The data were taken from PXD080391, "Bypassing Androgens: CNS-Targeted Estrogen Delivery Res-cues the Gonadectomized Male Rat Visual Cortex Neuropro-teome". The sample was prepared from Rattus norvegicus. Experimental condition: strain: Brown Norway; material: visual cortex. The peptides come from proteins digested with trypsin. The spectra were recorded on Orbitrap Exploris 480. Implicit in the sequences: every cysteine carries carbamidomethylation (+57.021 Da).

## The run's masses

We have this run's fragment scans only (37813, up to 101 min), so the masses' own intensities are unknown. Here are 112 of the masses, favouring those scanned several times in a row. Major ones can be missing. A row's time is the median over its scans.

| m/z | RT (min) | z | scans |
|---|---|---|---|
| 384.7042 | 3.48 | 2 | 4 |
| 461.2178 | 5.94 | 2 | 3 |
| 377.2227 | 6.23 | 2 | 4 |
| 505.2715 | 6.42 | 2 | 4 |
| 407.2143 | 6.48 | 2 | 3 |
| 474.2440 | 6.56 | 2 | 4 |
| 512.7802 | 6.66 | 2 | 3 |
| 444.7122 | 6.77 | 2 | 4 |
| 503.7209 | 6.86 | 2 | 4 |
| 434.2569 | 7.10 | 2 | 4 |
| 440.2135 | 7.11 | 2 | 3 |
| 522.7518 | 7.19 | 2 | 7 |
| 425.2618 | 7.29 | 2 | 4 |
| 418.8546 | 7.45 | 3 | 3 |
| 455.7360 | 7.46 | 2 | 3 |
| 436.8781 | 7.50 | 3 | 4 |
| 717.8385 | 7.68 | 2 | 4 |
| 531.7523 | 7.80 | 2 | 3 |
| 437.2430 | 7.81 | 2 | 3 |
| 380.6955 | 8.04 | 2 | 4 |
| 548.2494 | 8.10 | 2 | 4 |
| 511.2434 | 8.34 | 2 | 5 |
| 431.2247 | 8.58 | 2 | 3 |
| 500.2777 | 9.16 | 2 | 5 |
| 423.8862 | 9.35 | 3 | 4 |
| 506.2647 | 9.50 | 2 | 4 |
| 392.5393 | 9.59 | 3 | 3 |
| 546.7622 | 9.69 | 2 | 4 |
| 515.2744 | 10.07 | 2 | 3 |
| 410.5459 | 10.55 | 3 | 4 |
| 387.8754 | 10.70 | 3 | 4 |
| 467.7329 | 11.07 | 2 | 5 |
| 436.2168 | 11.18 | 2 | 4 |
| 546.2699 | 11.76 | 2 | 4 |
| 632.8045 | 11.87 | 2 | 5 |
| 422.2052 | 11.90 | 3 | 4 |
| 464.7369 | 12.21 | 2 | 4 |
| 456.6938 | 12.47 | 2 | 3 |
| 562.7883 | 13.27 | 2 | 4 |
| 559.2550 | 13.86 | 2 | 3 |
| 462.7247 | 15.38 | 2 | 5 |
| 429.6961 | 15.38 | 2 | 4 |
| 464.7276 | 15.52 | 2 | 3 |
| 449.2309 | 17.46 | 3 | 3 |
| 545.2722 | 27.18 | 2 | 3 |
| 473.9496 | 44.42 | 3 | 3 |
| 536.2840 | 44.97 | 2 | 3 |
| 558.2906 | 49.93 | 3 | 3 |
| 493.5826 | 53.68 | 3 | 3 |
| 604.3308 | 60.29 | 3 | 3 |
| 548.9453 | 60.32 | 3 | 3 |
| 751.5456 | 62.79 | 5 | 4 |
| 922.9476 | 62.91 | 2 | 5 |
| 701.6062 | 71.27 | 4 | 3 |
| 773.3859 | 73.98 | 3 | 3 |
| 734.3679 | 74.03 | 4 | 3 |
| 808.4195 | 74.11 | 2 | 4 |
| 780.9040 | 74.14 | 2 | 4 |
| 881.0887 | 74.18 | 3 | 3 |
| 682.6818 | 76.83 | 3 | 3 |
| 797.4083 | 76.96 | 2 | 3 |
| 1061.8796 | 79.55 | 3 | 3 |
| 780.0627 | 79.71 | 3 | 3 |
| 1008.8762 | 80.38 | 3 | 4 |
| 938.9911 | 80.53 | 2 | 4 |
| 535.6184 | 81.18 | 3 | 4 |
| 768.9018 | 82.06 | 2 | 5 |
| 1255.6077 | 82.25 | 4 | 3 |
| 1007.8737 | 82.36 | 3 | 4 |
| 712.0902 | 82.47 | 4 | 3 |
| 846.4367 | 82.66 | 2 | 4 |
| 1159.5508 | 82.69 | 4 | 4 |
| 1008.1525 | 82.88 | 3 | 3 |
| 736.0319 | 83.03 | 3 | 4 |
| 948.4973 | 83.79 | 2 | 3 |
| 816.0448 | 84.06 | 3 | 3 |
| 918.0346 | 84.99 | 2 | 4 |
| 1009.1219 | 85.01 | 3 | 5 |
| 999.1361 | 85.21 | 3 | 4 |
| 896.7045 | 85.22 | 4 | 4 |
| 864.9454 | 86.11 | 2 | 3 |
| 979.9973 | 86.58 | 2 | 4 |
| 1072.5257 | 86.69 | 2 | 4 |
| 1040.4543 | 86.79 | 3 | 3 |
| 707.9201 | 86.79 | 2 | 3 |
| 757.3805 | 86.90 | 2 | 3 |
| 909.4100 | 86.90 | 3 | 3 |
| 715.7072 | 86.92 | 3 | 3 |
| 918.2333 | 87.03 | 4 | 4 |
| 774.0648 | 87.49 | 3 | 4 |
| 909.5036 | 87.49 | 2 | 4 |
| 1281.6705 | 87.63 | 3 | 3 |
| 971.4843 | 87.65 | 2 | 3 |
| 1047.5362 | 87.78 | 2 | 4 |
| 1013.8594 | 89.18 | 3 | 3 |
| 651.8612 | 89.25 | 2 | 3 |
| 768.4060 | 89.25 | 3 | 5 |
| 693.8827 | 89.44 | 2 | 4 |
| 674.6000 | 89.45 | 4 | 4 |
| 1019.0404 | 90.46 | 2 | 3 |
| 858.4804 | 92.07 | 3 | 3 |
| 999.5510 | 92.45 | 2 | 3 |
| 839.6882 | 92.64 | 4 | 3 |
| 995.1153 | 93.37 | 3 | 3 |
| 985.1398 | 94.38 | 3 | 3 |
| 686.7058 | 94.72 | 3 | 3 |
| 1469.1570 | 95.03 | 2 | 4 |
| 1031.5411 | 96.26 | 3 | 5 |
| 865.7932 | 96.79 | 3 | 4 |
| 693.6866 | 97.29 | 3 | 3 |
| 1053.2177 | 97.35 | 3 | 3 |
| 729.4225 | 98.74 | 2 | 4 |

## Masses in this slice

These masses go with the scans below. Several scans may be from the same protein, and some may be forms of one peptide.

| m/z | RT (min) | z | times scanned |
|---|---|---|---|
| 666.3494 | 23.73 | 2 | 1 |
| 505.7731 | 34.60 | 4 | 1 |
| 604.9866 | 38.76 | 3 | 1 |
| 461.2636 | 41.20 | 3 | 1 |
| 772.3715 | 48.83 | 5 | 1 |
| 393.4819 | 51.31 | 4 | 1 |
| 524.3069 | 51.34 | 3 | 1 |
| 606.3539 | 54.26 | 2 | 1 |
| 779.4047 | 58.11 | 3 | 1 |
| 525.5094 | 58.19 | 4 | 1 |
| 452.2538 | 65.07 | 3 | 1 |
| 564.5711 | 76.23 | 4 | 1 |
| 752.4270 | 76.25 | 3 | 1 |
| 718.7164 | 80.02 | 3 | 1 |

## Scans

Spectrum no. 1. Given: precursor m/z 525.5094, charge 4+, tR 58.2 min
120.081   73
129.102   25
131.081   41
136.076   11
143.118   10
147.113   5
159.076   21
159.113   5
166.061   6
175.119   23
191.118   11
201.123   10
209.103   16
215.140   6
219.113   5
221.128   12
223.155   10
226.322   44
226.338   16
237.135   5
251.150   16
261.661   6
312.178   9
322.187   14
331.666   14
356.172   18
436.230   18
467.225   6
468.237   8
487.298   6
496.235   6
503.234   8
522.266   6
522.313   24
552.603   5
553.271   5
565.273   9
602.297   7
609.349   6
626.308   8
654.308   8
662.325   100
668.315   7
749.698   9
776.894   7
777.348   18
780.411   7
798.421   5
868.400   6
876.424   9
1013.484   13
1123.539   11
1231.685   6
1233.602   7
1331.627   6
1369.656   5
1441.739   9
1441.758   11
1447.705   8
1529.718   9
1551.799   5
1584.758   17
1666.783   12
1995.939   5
Labelled peaks:
175.119,y1 +R
312.178,y2 +H
522.313,y4 +PL
261.661,y4(2+)
609.349,y5 +S
780.411,y7 +GN
1441.758,y13
1551.799,y14-18
776.894,y14-17(2+)
159.076,a2
120.081,F immonium
Plausible peptides:
1) EGLDDQGLTKDFGNSPLHR	90%
From: Polypyrimidine tract-binding protein 2 (Ptbp2, Q66H20)
Further peaks fit a co-eluting peptide: GTFAHLSELHCDKLHVDPENFR (5+, m/z 525.26): y2 322.187, y3 436.230, y4 565.273, y5 662.325, y6 777.348, y7 876.424, y8 1013.484, y12 1529.718, y13 1666.783, y16 1995.939

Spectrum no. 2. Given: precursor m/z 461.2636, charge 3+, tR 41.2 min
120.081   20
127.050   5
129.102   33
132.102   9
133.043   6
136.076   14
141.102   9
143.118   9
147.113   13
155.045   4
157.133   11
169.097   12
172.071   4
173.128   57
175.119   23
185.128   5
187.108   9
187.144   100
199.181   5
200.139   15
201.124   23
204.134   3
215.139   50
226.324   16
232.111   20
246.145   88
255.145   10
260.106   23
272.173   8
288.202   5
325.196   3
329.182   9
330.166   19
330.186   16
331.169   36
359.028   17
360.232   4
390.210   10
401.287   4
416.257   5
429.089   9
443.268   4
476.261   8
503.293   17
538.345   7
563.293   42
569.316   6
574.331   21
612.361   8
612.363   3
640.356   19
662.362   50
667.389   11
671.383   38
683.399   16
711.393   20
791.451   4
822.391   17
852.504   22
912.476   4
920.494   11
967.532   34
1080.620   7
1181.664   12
Labelled peaks:
175.119,y1 +R
390.210,y3 +SQ
503.293,y4 +L
574.331,y5 +A
671.383,y6 +P
169.097,b2 +AP
325.196,b3 +R
569.316,b5 +PF
640.356,b6 +A
711.393,b7 +A
141.102,a2
612.361,a6
683.399,a7
120.081,F immonium
Plausible peptides:
1) APRPFAAPALSQR	99%
From: Receptor-type tyrosine-protein phosphatase N2 (Ptprn2, Q63475)
Further peaks fit a co-eluting peptide: VCVSGFPR (2+, m/z 461.23): b2 260.106, y2 272.173, y4 476.261, y5 563.293, y6 662.362, y7 822.391

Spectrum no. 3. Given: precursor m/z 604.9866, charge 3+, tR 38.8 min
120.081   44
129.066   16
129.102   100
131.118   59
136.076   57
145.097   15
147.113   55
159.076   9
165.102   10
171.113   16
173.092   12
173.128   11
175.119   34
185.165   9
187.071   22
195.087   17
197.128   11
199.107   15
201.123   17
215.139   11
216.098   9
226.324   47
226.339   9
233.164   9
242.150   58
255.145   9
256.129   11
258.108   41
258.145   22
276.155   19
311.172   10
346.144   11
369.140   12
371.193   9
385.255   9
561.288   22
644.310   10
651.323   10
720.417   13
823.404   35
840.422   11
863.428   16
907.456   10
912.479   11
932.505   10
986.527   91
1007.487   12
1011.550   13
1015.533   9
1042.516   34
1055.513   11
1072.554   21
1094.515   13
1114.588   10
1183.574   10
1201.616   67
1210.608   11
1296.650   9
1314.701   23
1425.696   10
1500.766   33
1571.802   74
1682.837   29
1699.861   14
Labelled peaks:
147.113,y1 +K
276.155,y2 +E
986.527,y8
1114.588,y9 +Q
1201.616,y10 +S
1314.701,y11 +I
1500.766,y13 +GE
1571.802,y14 +A
1699.861,y15 +Q
242.150,b2 +IQ
1296.650,b12
129.102,y1-18
258.145,y2-18
1682.837,y15-17
907.456,b9-17
258.108,internal AGE
371.193,internal EQL
Plausible peptides:
1) IQAGEISQPSREQLEK	99%
From: PYM homolog 1, exon junction complex associated factor (Pym1, A0ABK0LHF8)

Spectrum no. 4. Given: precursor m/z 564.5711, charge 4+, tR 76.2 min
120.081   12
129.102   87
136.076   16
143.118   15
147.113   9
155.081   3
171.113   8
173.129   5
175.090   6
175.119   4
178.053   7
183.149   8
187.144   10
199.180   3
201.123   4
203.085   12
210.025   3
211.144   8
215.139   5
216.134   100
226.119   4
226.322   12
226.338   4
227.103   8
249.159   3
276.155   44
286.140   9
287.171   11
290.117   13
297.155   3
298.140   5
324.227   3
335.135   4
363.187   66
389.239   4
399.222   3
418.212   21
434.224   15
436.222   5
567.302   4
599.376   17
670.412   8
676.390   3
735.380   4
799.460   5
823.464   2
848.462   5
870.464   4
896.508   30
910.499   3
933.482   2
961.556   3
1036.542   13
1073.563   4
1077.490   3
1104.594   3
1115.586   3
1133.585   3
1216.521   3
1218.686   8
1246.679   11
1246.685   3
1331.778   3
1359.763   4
Labelled peaks:
147.113,y1 +K
276.155,y2 +E
389.239,y3 +L
599.376,y5 +PL
670.412,y6 +A
799.460,y7 +E
896.508,y8 +P
171.113,b2 +LG
286.140,b3 +D
399.222,b4 +L
1036.542,b10
1133.585,b11 +P
567.302,b11(2+)
1246.679,b12 +L
1359.763,b13 +L
129.102,y1-18
1115.586,b11-18
143.118,a2
1218.686,a12
298.140,internal PEA
324.227,internal PLL
Plausible peptides:
1) LGDLLKDHGSPLLPEAPLLEK	99%
From: Receptor-type tyrosine-protein phosphatase N2 (Ptprn2, Q63475)

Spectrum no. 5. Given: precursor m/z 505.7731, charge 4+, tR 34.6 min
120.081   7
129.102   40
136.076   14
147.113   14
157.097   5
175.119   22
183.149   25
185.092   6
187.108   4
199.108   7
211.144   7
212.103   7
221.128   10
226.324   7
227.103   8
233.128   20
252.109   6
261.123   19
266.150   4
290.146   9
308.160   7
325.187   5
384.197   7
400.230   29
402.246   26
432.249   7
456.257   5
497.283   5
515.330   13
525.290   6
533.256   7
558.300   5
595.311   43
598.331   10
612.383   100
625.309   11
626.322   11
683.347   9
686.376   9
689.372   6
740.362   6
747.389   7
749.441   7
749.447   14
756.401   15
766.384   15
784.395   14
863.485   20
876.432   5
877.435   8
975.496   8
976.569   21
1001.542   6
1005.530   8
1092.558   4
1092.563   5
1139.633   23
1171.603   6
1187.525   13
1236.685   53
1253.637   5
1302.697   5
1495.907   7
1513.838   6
Labelled peaks:
175.119,y1 +R
402.246,y4 +GVA
515.330,y5 +I
612.383,y6 +P
749.441,y7 +H
863.485,y8 +N
432.249,y8(2+)
976.569,y9 +I
1139.633,y10 +Y
1236.685,y11 +P
400.230,b3 +RKD
497.283,b4 +P
626.322,b5 +E
683.347,b6 +G
784.395,b7 +T
689.372,y13-17(2+)
766.384,b7-18
1253.637,b11-18
598.331,a5
756.401,a7
129.102,internal GV-28
157.097,internal GV
183.149,internal PI-28
199.108,internal TP
211.144,internal PI
227.103,internal PE
233.128,internal PY-28
252.109,internal NH
261.123,internal PY
625.309,internal PYINH
136.076,Y immonium
Plausible peptides:
1) RKDPEGTPYINHPIGVAR	99%
From: Guanosine-3',5'-bis(diphosphate) 3'-pyrophosphohydrolase MESH1 (Hddc3, A6JCA5)

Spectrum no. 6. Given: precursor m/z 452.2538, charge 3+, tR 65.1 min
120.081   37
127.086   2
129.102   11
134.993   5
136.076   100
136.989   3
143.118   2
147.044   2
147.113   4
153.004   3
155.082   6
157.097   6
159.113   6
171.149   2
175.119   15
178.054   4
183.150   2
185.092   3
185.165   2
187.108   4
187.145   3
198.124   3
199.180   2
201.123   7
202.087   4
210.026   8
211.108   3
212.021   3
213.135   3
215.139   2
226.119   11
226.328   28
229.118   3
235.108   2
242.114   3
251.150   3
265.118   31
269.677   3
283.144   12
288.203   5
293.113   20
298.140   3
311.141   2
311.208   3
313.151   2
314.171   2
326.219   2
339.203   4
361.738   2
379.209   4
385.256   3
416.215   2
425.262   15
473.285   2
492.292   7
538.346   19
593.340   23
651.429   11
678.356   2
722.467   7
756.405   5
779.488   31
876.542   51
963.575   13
Labelled peaks:
175.119,y1 +R
288.203,y2 +L
425.262,y3 +H
213.135,y3(2+)
538.346,y4 +L
269.677,y4(2+)
651.429,y5 +L
326.219,y5(2+)
722.467,y6 +A
361.738,y6(2+)
779.488,y7 +G
876.542,y8 +P
963.575,y9 +S
293.113,b2 +YE
473.285,y9-18(2+)
265.118,a2
127.086,internal PG-28
155.082,internal PG
157.097,internal SP-28
159.113,internal VS-28
185.092,internal SP
187.108,internal VS
201.123,internal EV-28
211.108,internal EV-18
226.119,internal PGA
229.118,internal EV
242.114,internal SPG
251.150,internal LH
313.151,internal SPGA
339.203,internal PGAL
136.076,Y immonium
Plausible peptides:
1) YEVSPGALLHLR	99%
From: Receptor-type tyrosine-protein phosphatase N2 (Ptprn2, Q63475)
Further peaks fit a co-eluting peptide: FYTLFGR (2+, m/z 452.24): b2 311.141, y3 379.209, y4 492.292, y5 593.340, y6 756.405

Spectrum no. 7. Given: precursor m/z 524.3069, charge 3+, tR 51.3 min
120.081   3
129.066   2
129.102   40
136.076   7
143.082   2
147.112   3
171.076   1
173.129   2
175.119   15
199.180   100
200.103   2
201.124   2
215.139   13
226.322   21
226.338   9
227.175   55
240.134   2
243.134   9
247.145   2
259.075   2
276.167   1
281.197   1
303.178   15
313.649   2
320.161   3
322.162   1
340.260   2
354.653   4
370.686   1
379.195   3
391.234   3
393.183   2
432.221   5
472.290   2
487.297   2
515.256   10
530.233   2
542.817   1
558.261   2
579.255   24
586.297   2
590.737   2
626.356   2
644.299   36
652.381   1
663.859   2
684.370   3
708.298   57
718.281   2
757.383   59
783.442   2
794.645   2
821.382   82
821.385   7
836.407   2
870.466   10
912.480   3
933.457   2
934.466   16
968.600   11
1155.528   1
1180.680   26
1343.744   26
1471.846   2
Labelled peaks:
175.119,y1 +R
472.290,y4 +PLS
968.600,y8
1180.680,y10 +PD
1343.744,y11 +Y
1471.846,y12 +K
391.234,b3 +VKY
663.859,y11-17(2+)
136.076,Y immonium
Plausible peptides:
1) VKYPDNLLRPLSR	90%
From: Receptor-type tyrosine-protein phosphatase N2 (Ptprn2, Q63475)
Further peaks fit a co-eluting peptide: LLIEM[Oxidation]EQR (2+, m/z 524.28): b2 227.175, y2 303.178, b3 340.260, y3 432.221, y4 579.255, y5 708.298, y6 821.382, y7 934.466

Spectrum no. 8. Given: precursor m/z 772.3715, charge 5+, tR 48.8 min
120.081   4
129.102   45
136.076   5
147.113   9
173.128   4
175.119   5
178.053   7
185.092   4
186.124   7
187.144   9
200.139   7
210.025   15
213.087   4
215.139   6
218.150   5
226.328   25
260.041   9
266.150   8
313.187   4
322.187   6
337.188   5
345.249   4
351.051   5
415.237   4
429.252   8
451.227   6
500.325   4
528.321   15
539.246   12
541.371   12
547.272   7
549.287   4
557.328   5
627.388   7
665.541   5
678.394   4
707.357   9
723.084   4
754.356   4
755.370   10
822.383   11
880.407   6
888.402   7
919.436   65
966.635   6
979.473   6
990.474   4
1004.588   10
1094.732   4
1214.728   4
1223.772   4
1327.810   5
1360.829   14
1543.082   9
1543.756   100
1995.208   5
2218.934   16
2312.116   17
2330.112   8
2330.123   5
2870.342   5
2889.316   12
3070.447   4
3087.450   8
Labelled peaks:
147.113,y1 +K
549.287,y5
707.357,y7 +SA
822.383,y8 +D
919.436,y9 +P
990.474,y10 +A
215.139,b2 +TL
557.328,b5 +DKV
2330.123,b23
129.102,y1-18
2312.116,b23-18
187.144,a2
266.150,internal PPA
337.188,internal PPAA
539.246,internal PPAASD
Plausible peptides:
1) TLDKVSLGDSAQMPSAHHGPQATPPAASDAPDSAATTEK	60%
From: PYM homolog 1, exon junction complex associated factor (Pym1, A0ABK0LHF8), if the peptide is right

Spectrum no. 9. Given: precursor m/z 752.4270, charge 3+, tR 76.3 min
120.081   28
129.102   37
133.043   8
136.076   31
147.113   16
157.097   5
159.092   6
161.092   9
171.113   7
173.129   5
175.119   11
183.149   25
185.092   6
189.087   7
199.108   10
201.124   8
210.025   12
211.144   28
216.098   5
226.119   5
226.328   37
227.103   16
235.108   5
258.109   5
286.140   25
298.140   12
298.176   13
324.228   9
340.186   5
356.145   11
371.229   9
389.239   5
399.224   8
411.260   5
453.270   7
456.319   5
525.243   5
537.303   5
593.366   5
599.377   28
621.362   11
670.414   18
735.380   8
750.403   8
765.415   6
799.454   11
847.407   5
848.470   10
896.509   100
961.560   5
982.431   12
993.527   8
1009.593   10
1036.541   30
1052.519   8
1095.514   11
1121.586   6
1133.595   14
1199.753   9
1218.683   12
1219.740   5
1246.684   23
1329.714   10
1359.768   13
Same neutral mass as scan 4, at another charge and at about the same time. Shared peaks include that scan's b12, b13, y1, y3, y5, y6, y7 and y8.
Labelled peaks:
147.113,y1 +K
389.239,y3 +LE
599.377,y5 +PL
670.414,y6 +A
799.454,y7 +E
896.509,y8 +P
1009.593,y9 +L
1219.740,y11 +PL
171.113,b2 +LG
286.140,b3 +D
399.224,b4 +L
1036.541,b10
1133.595,b11 +P
1246.684,b12 +L
1359.768,b13 +L
129.102,y1-18
371.229,y3-18
1218.683,a12
298.140,internal PEA
298.176,internal SPL
324.228,internal PLL
340.186,internal LPE
411.260,internal SPLL
453.270,internal LLPE
621.362,internal PLLPEA
Plausible peptides:
1) LGDLLKDHGSPLLPEAPLLEK	99%
From: Receptor-type tyrosine-protein phosphatase N2 (Ptprn2, Q63475)

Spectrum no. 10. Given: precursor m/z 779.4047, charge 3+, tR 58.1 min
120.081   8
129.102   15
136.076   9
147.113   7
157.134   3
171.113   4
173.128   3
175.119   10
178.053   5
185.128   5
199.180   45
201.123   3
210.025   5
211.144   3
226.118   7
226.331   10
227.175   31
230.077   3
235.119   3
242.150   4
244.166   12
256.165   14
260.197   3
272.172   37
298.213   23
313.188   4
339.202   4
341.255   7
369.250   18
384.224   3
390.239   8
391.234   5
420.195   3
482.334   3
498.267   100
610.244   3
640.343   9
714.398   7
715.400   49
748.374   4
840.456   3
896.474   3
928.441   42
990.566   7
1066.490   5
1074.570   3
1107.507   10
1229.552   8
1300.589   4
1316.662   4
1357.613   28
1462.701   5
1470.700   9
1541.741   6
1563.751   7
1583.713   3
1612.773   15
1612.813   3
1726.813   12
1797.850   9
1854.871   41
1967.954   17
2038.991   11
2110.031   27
Labelled peaks:
175.119,y1 +R
272.172,y2 +P
498.267,y4 +PE
1107.507,y10
1462.701,y13 +AQR
1563.751,y14 +T
1726.813,y15 +Y
1797.850,y16 +A
1854.871,y17 +G
1967.954,y18 +L
2038.991,y19 +A
2110.031,y20 +A
227.175,b2 +LI
298.213,b3 +A
369.250,b4 +A
482.334,b5 +L
199.180,a2
341.255,a4
157.134,internal IA-28
171.113,internal LG
185.128,internal IA
230.077,internal ND
242.150,internal ALG
256.165,internal IAA
313.188,internal AALG
610.244,internal PPGEND
136.076,Y immonium
Plausible peptides:
1) LIAALGAYTAQRPPGENDPEPR	99%
From: Receptor-type tyrosine-protein phosphatase N2 (Ptprn2, Q63475)

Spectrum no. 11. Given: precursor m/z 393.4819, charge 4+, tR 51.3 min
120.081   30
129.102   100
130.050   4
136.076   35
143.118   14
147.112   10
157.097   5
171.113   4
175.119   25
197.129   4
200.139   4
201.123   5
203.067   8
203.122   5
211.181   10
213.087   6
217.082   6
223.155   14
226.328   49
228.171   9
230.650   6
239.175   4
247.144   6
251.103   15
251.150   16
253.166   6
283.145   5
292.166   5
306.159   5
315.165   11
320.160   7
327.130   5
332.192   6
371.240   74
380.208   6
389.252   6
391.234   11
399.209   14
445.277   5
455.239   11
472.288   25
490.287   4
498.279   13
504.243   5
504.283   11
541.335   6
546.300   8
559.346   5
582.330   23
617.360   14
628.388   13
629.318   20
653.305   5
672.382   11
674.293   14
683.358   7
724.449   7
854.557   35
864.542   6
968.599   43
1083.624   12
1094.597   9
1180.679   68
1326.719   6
Same neutral mass as scan 7, at another charge and at about the same time. Shared peaks include scan 7's b3, y1, y4, y8 and y10.
Labelled peaks:
175.119,y1 +R
472.288,y4 +PLS
628.388,y5 +R
371.240,y6(2+) +L
854.557,y7 +L
968.599,y8 +N
1083.624,y9 +D
1180.679,y10 +P
672.382,y11(2+) +Y
228.171,b2 +VK
391.234,b3 +Y
724.449,y6-17
582.330,y10-17(2+)
1326.719,y11-17
201.123,internal LS
213.087,internal PD
292.166,internal KY
327.130,internal PDN
504.243,internal KYPD
136.076,Y immonium
Plausible peptides:
1) VKYPDNLLRPLSR	99%
From: Receptor-type tyrosine-protein phosphatase N2 (Ptprn2, Q63475)

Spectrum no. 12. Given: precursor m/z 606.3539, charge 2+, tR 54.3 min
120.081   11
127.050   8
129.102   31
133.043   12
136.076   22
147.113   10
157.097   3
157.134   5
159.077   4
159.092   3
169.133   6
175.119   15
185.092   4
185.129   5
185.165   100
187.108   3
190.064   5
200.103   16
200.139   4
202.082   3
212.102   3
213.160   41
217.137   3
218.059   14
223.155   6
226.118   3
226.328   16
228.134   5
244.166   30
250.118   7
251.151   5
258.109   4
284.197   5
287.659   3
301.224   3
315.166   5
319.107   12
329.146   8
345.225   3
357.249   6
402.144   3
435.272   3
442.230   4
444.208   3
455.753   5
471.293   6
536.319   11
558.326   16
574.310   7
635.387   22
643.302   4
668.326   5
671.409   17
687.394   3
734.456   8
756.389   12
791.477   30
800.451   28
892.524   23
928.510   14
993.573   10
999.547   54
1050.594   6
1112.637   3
Labelled peaks:
147.113,y1 +K
244.166,y2 +P
357.249,y3 +L
471.293,y4 +N
558.326,y5 +S
671.409,y6 +L
800.451,y7 +E
928.510,y8 +Q
999.547,y9 +A
1112.637,y10 +I
213.160,b2 +VI
284.197,b3 +A
129.102,y1-18
455.753,y8-18(2+)
185.165,a2
157.134,internal IA-28
185.129,internal IA
200.103,internal AQ
200.139,internal NL-28
202.082,internal SN
228.134,internal NL
258.109,internal QE
315.166,internal LSN
329.146,internal AQE
442.230,internal IAQE
444.208,internal ELSN
Plausible peptides:
1) VIAQELSNLPK	99%
From: Receptor-type tyrosine-protein phosphatase N2 (Ptprn2, Q63475)
Further peaks fit a co-eluting peptide: CGTTGVVTFIR (2+, m/z 605.82): y1 175.119, b2 218.059, b3 319.107, y3 435.272, y4 536.319, y5 635.387, y6 734.456, y7 791.477, y8 892.524, y9 993.573, y10 1050.594

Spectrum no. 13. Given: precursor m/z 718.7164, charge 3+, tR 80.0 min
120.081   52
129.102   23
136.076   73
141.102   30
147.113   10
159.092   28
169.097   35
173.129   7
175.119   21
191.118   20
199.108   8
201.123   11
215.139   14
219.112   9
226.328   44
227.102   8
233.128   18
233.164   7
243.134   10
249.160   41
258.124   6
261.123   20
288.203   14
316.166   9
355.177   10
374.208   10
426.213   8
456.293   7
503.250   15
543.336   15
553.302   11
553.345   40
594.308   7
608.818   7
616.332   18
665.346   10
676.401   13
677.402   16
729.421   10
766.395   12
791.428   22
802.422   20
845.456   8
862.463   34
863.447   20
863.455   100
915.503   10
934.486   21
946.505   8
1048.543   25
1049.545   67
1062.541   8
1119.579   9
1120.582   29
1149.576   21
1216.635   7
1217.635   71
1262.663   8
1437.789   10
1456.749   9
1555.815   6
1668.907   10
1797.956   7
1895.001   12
Labelled peaks:
175.119,y1 +R
594.308,y5
665.346,y6 +A
766.395,y7 +T
863.447,y8 +P
934.486,y9 +A
1062.541,y10 +Q
1149.576,y11 +S
1262.663,y12 +L
374.208,b3 +YLP
249.160,a2
136.076,Y immonium
Plausible peptides:
1) YLPYLELLSQAPTANAHPR	98%
From: Receptor-type tyrosine-protein phosphatase N2 (Ptprn2, Q63475)
Further peaks fit a co-eluting peptide: AFPAWADTSILSR (2+, m/z 717.87): b2 219.112, b3 316.166, y6 676.401, y7 791.428, y8 862.463, y9 1048.543, y10 1119.579, y11 1216.635

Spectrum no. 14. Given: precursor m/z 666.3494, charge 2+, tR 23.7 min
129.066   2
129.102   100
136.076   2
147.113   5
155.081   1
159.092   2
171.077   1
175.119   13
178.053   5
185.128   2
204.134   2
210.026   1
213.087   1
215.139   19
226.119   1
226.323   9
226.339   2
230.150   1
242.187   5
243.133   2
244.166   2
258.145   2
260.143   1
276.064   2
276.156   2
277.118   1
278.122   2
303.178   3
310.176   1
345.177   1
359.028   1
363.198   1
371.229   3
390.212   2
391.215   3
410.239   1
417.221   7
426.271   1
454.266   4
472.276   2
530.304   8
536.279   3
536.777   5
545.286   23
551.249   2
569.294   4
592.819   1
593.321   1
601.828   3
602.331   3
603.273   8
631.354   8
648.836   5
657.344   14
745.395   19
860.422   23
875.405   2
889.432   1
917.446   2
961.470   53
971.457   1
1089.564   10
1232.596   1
Labelled peaks:
175.119,y1 +R
303.178,y2 +Q
417.221,y3 +N
530.304,y4 +L
631.354,y5 +T
745.395,y6 +N
860.422,y7 +D
961.470,y8 +T
1089.564,y9 +K
545.286,y9(2+)
601.828,y10(2+) +L
243.133,b2 +EL
371.229,b3 +K
472.276,b4 +T
536.279,y9-18(2+)
536.777,y9-17(2+)
592.819,y10-18(2+)
593.321,y10-17(2+)
454.266,b4-18
569.294,b5-18
215.139,a2
657.344,precursor-18(2+)
230.150,internal KT
242.187,internal LK
345.177,internal KTD
602.331,y10(2+) isotope
Plausible peptides:
1) ELKTDNTLNQR	99%
From: Polypyrimidine tract-binding protein 2 (Ptbp2, Q66H20)

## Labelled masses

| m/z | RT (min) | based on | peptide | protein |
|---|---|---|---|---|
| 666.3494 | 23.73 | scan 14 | ELKTDNTLNQR | Ptbp2 |
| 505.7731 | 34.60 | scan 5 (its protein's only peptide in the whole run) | RKDPEGTPYINHPIGVAR | Hddc3 (rests on one peptide) |
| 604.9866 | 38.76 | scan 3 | IQAGEISQPSREQLEK | Pym1 |
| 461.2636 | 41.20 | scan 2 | APRPFAAPALSQR | Ptprn2 |
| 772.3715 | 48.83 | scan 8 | TLDKVSLGDSAQMPSAHHGPQATPPAASDAPDSAATTEK (uncertain) | Pym1, if the peptide is right |
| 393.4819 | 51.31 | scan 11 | VKYPDNLLRPLSR | Ptprn2 |
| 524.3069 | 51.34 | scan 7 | VKYPDNLLRPLSR | Ptprn2 |
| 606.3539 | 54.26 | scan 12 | VIAQELSNLPK | Ptprn2 |
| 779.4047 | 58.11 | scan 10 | LIAALGAYTAQRPPGENDPEPR | Ptprn2 |
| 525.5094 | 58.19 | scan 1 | EGLDDQGLTKDFGNSPLHR | Ptbp2 |
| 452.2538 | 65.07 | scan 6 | YEVSPGALLHLR | Ptprn2 |
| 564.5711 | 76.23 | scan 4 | LGDLLKDHGSPLLPEAPLLEK | Ptprn2 |
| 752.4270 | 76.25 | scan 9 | LGDLLKDHGSPLLPEAPLLEK | Ptprn2 |
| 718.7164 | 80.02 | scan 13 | YLPYLELLSQAPTANAHPR | Ptprn2 |

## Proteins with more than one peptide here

- Scans 1 and 14: 2 peptides of Polypyrimidine tract-binding protein 2 (Ptbp2, Q66H20). These scans cover residues 135-145 and 420-438 of its 531 residues.
- Scans 2, 4, 6, 7, 9, 10, 11, 12 and 13: 7 peptides of Receptor-type tyrosine-protein phosphatase N2 (Ptprn2, Q63475). These scans cover residues 71-82, 103-113, 153-171, 207-219, 238-259, 268-280 and 387-407 of its 1004 residues.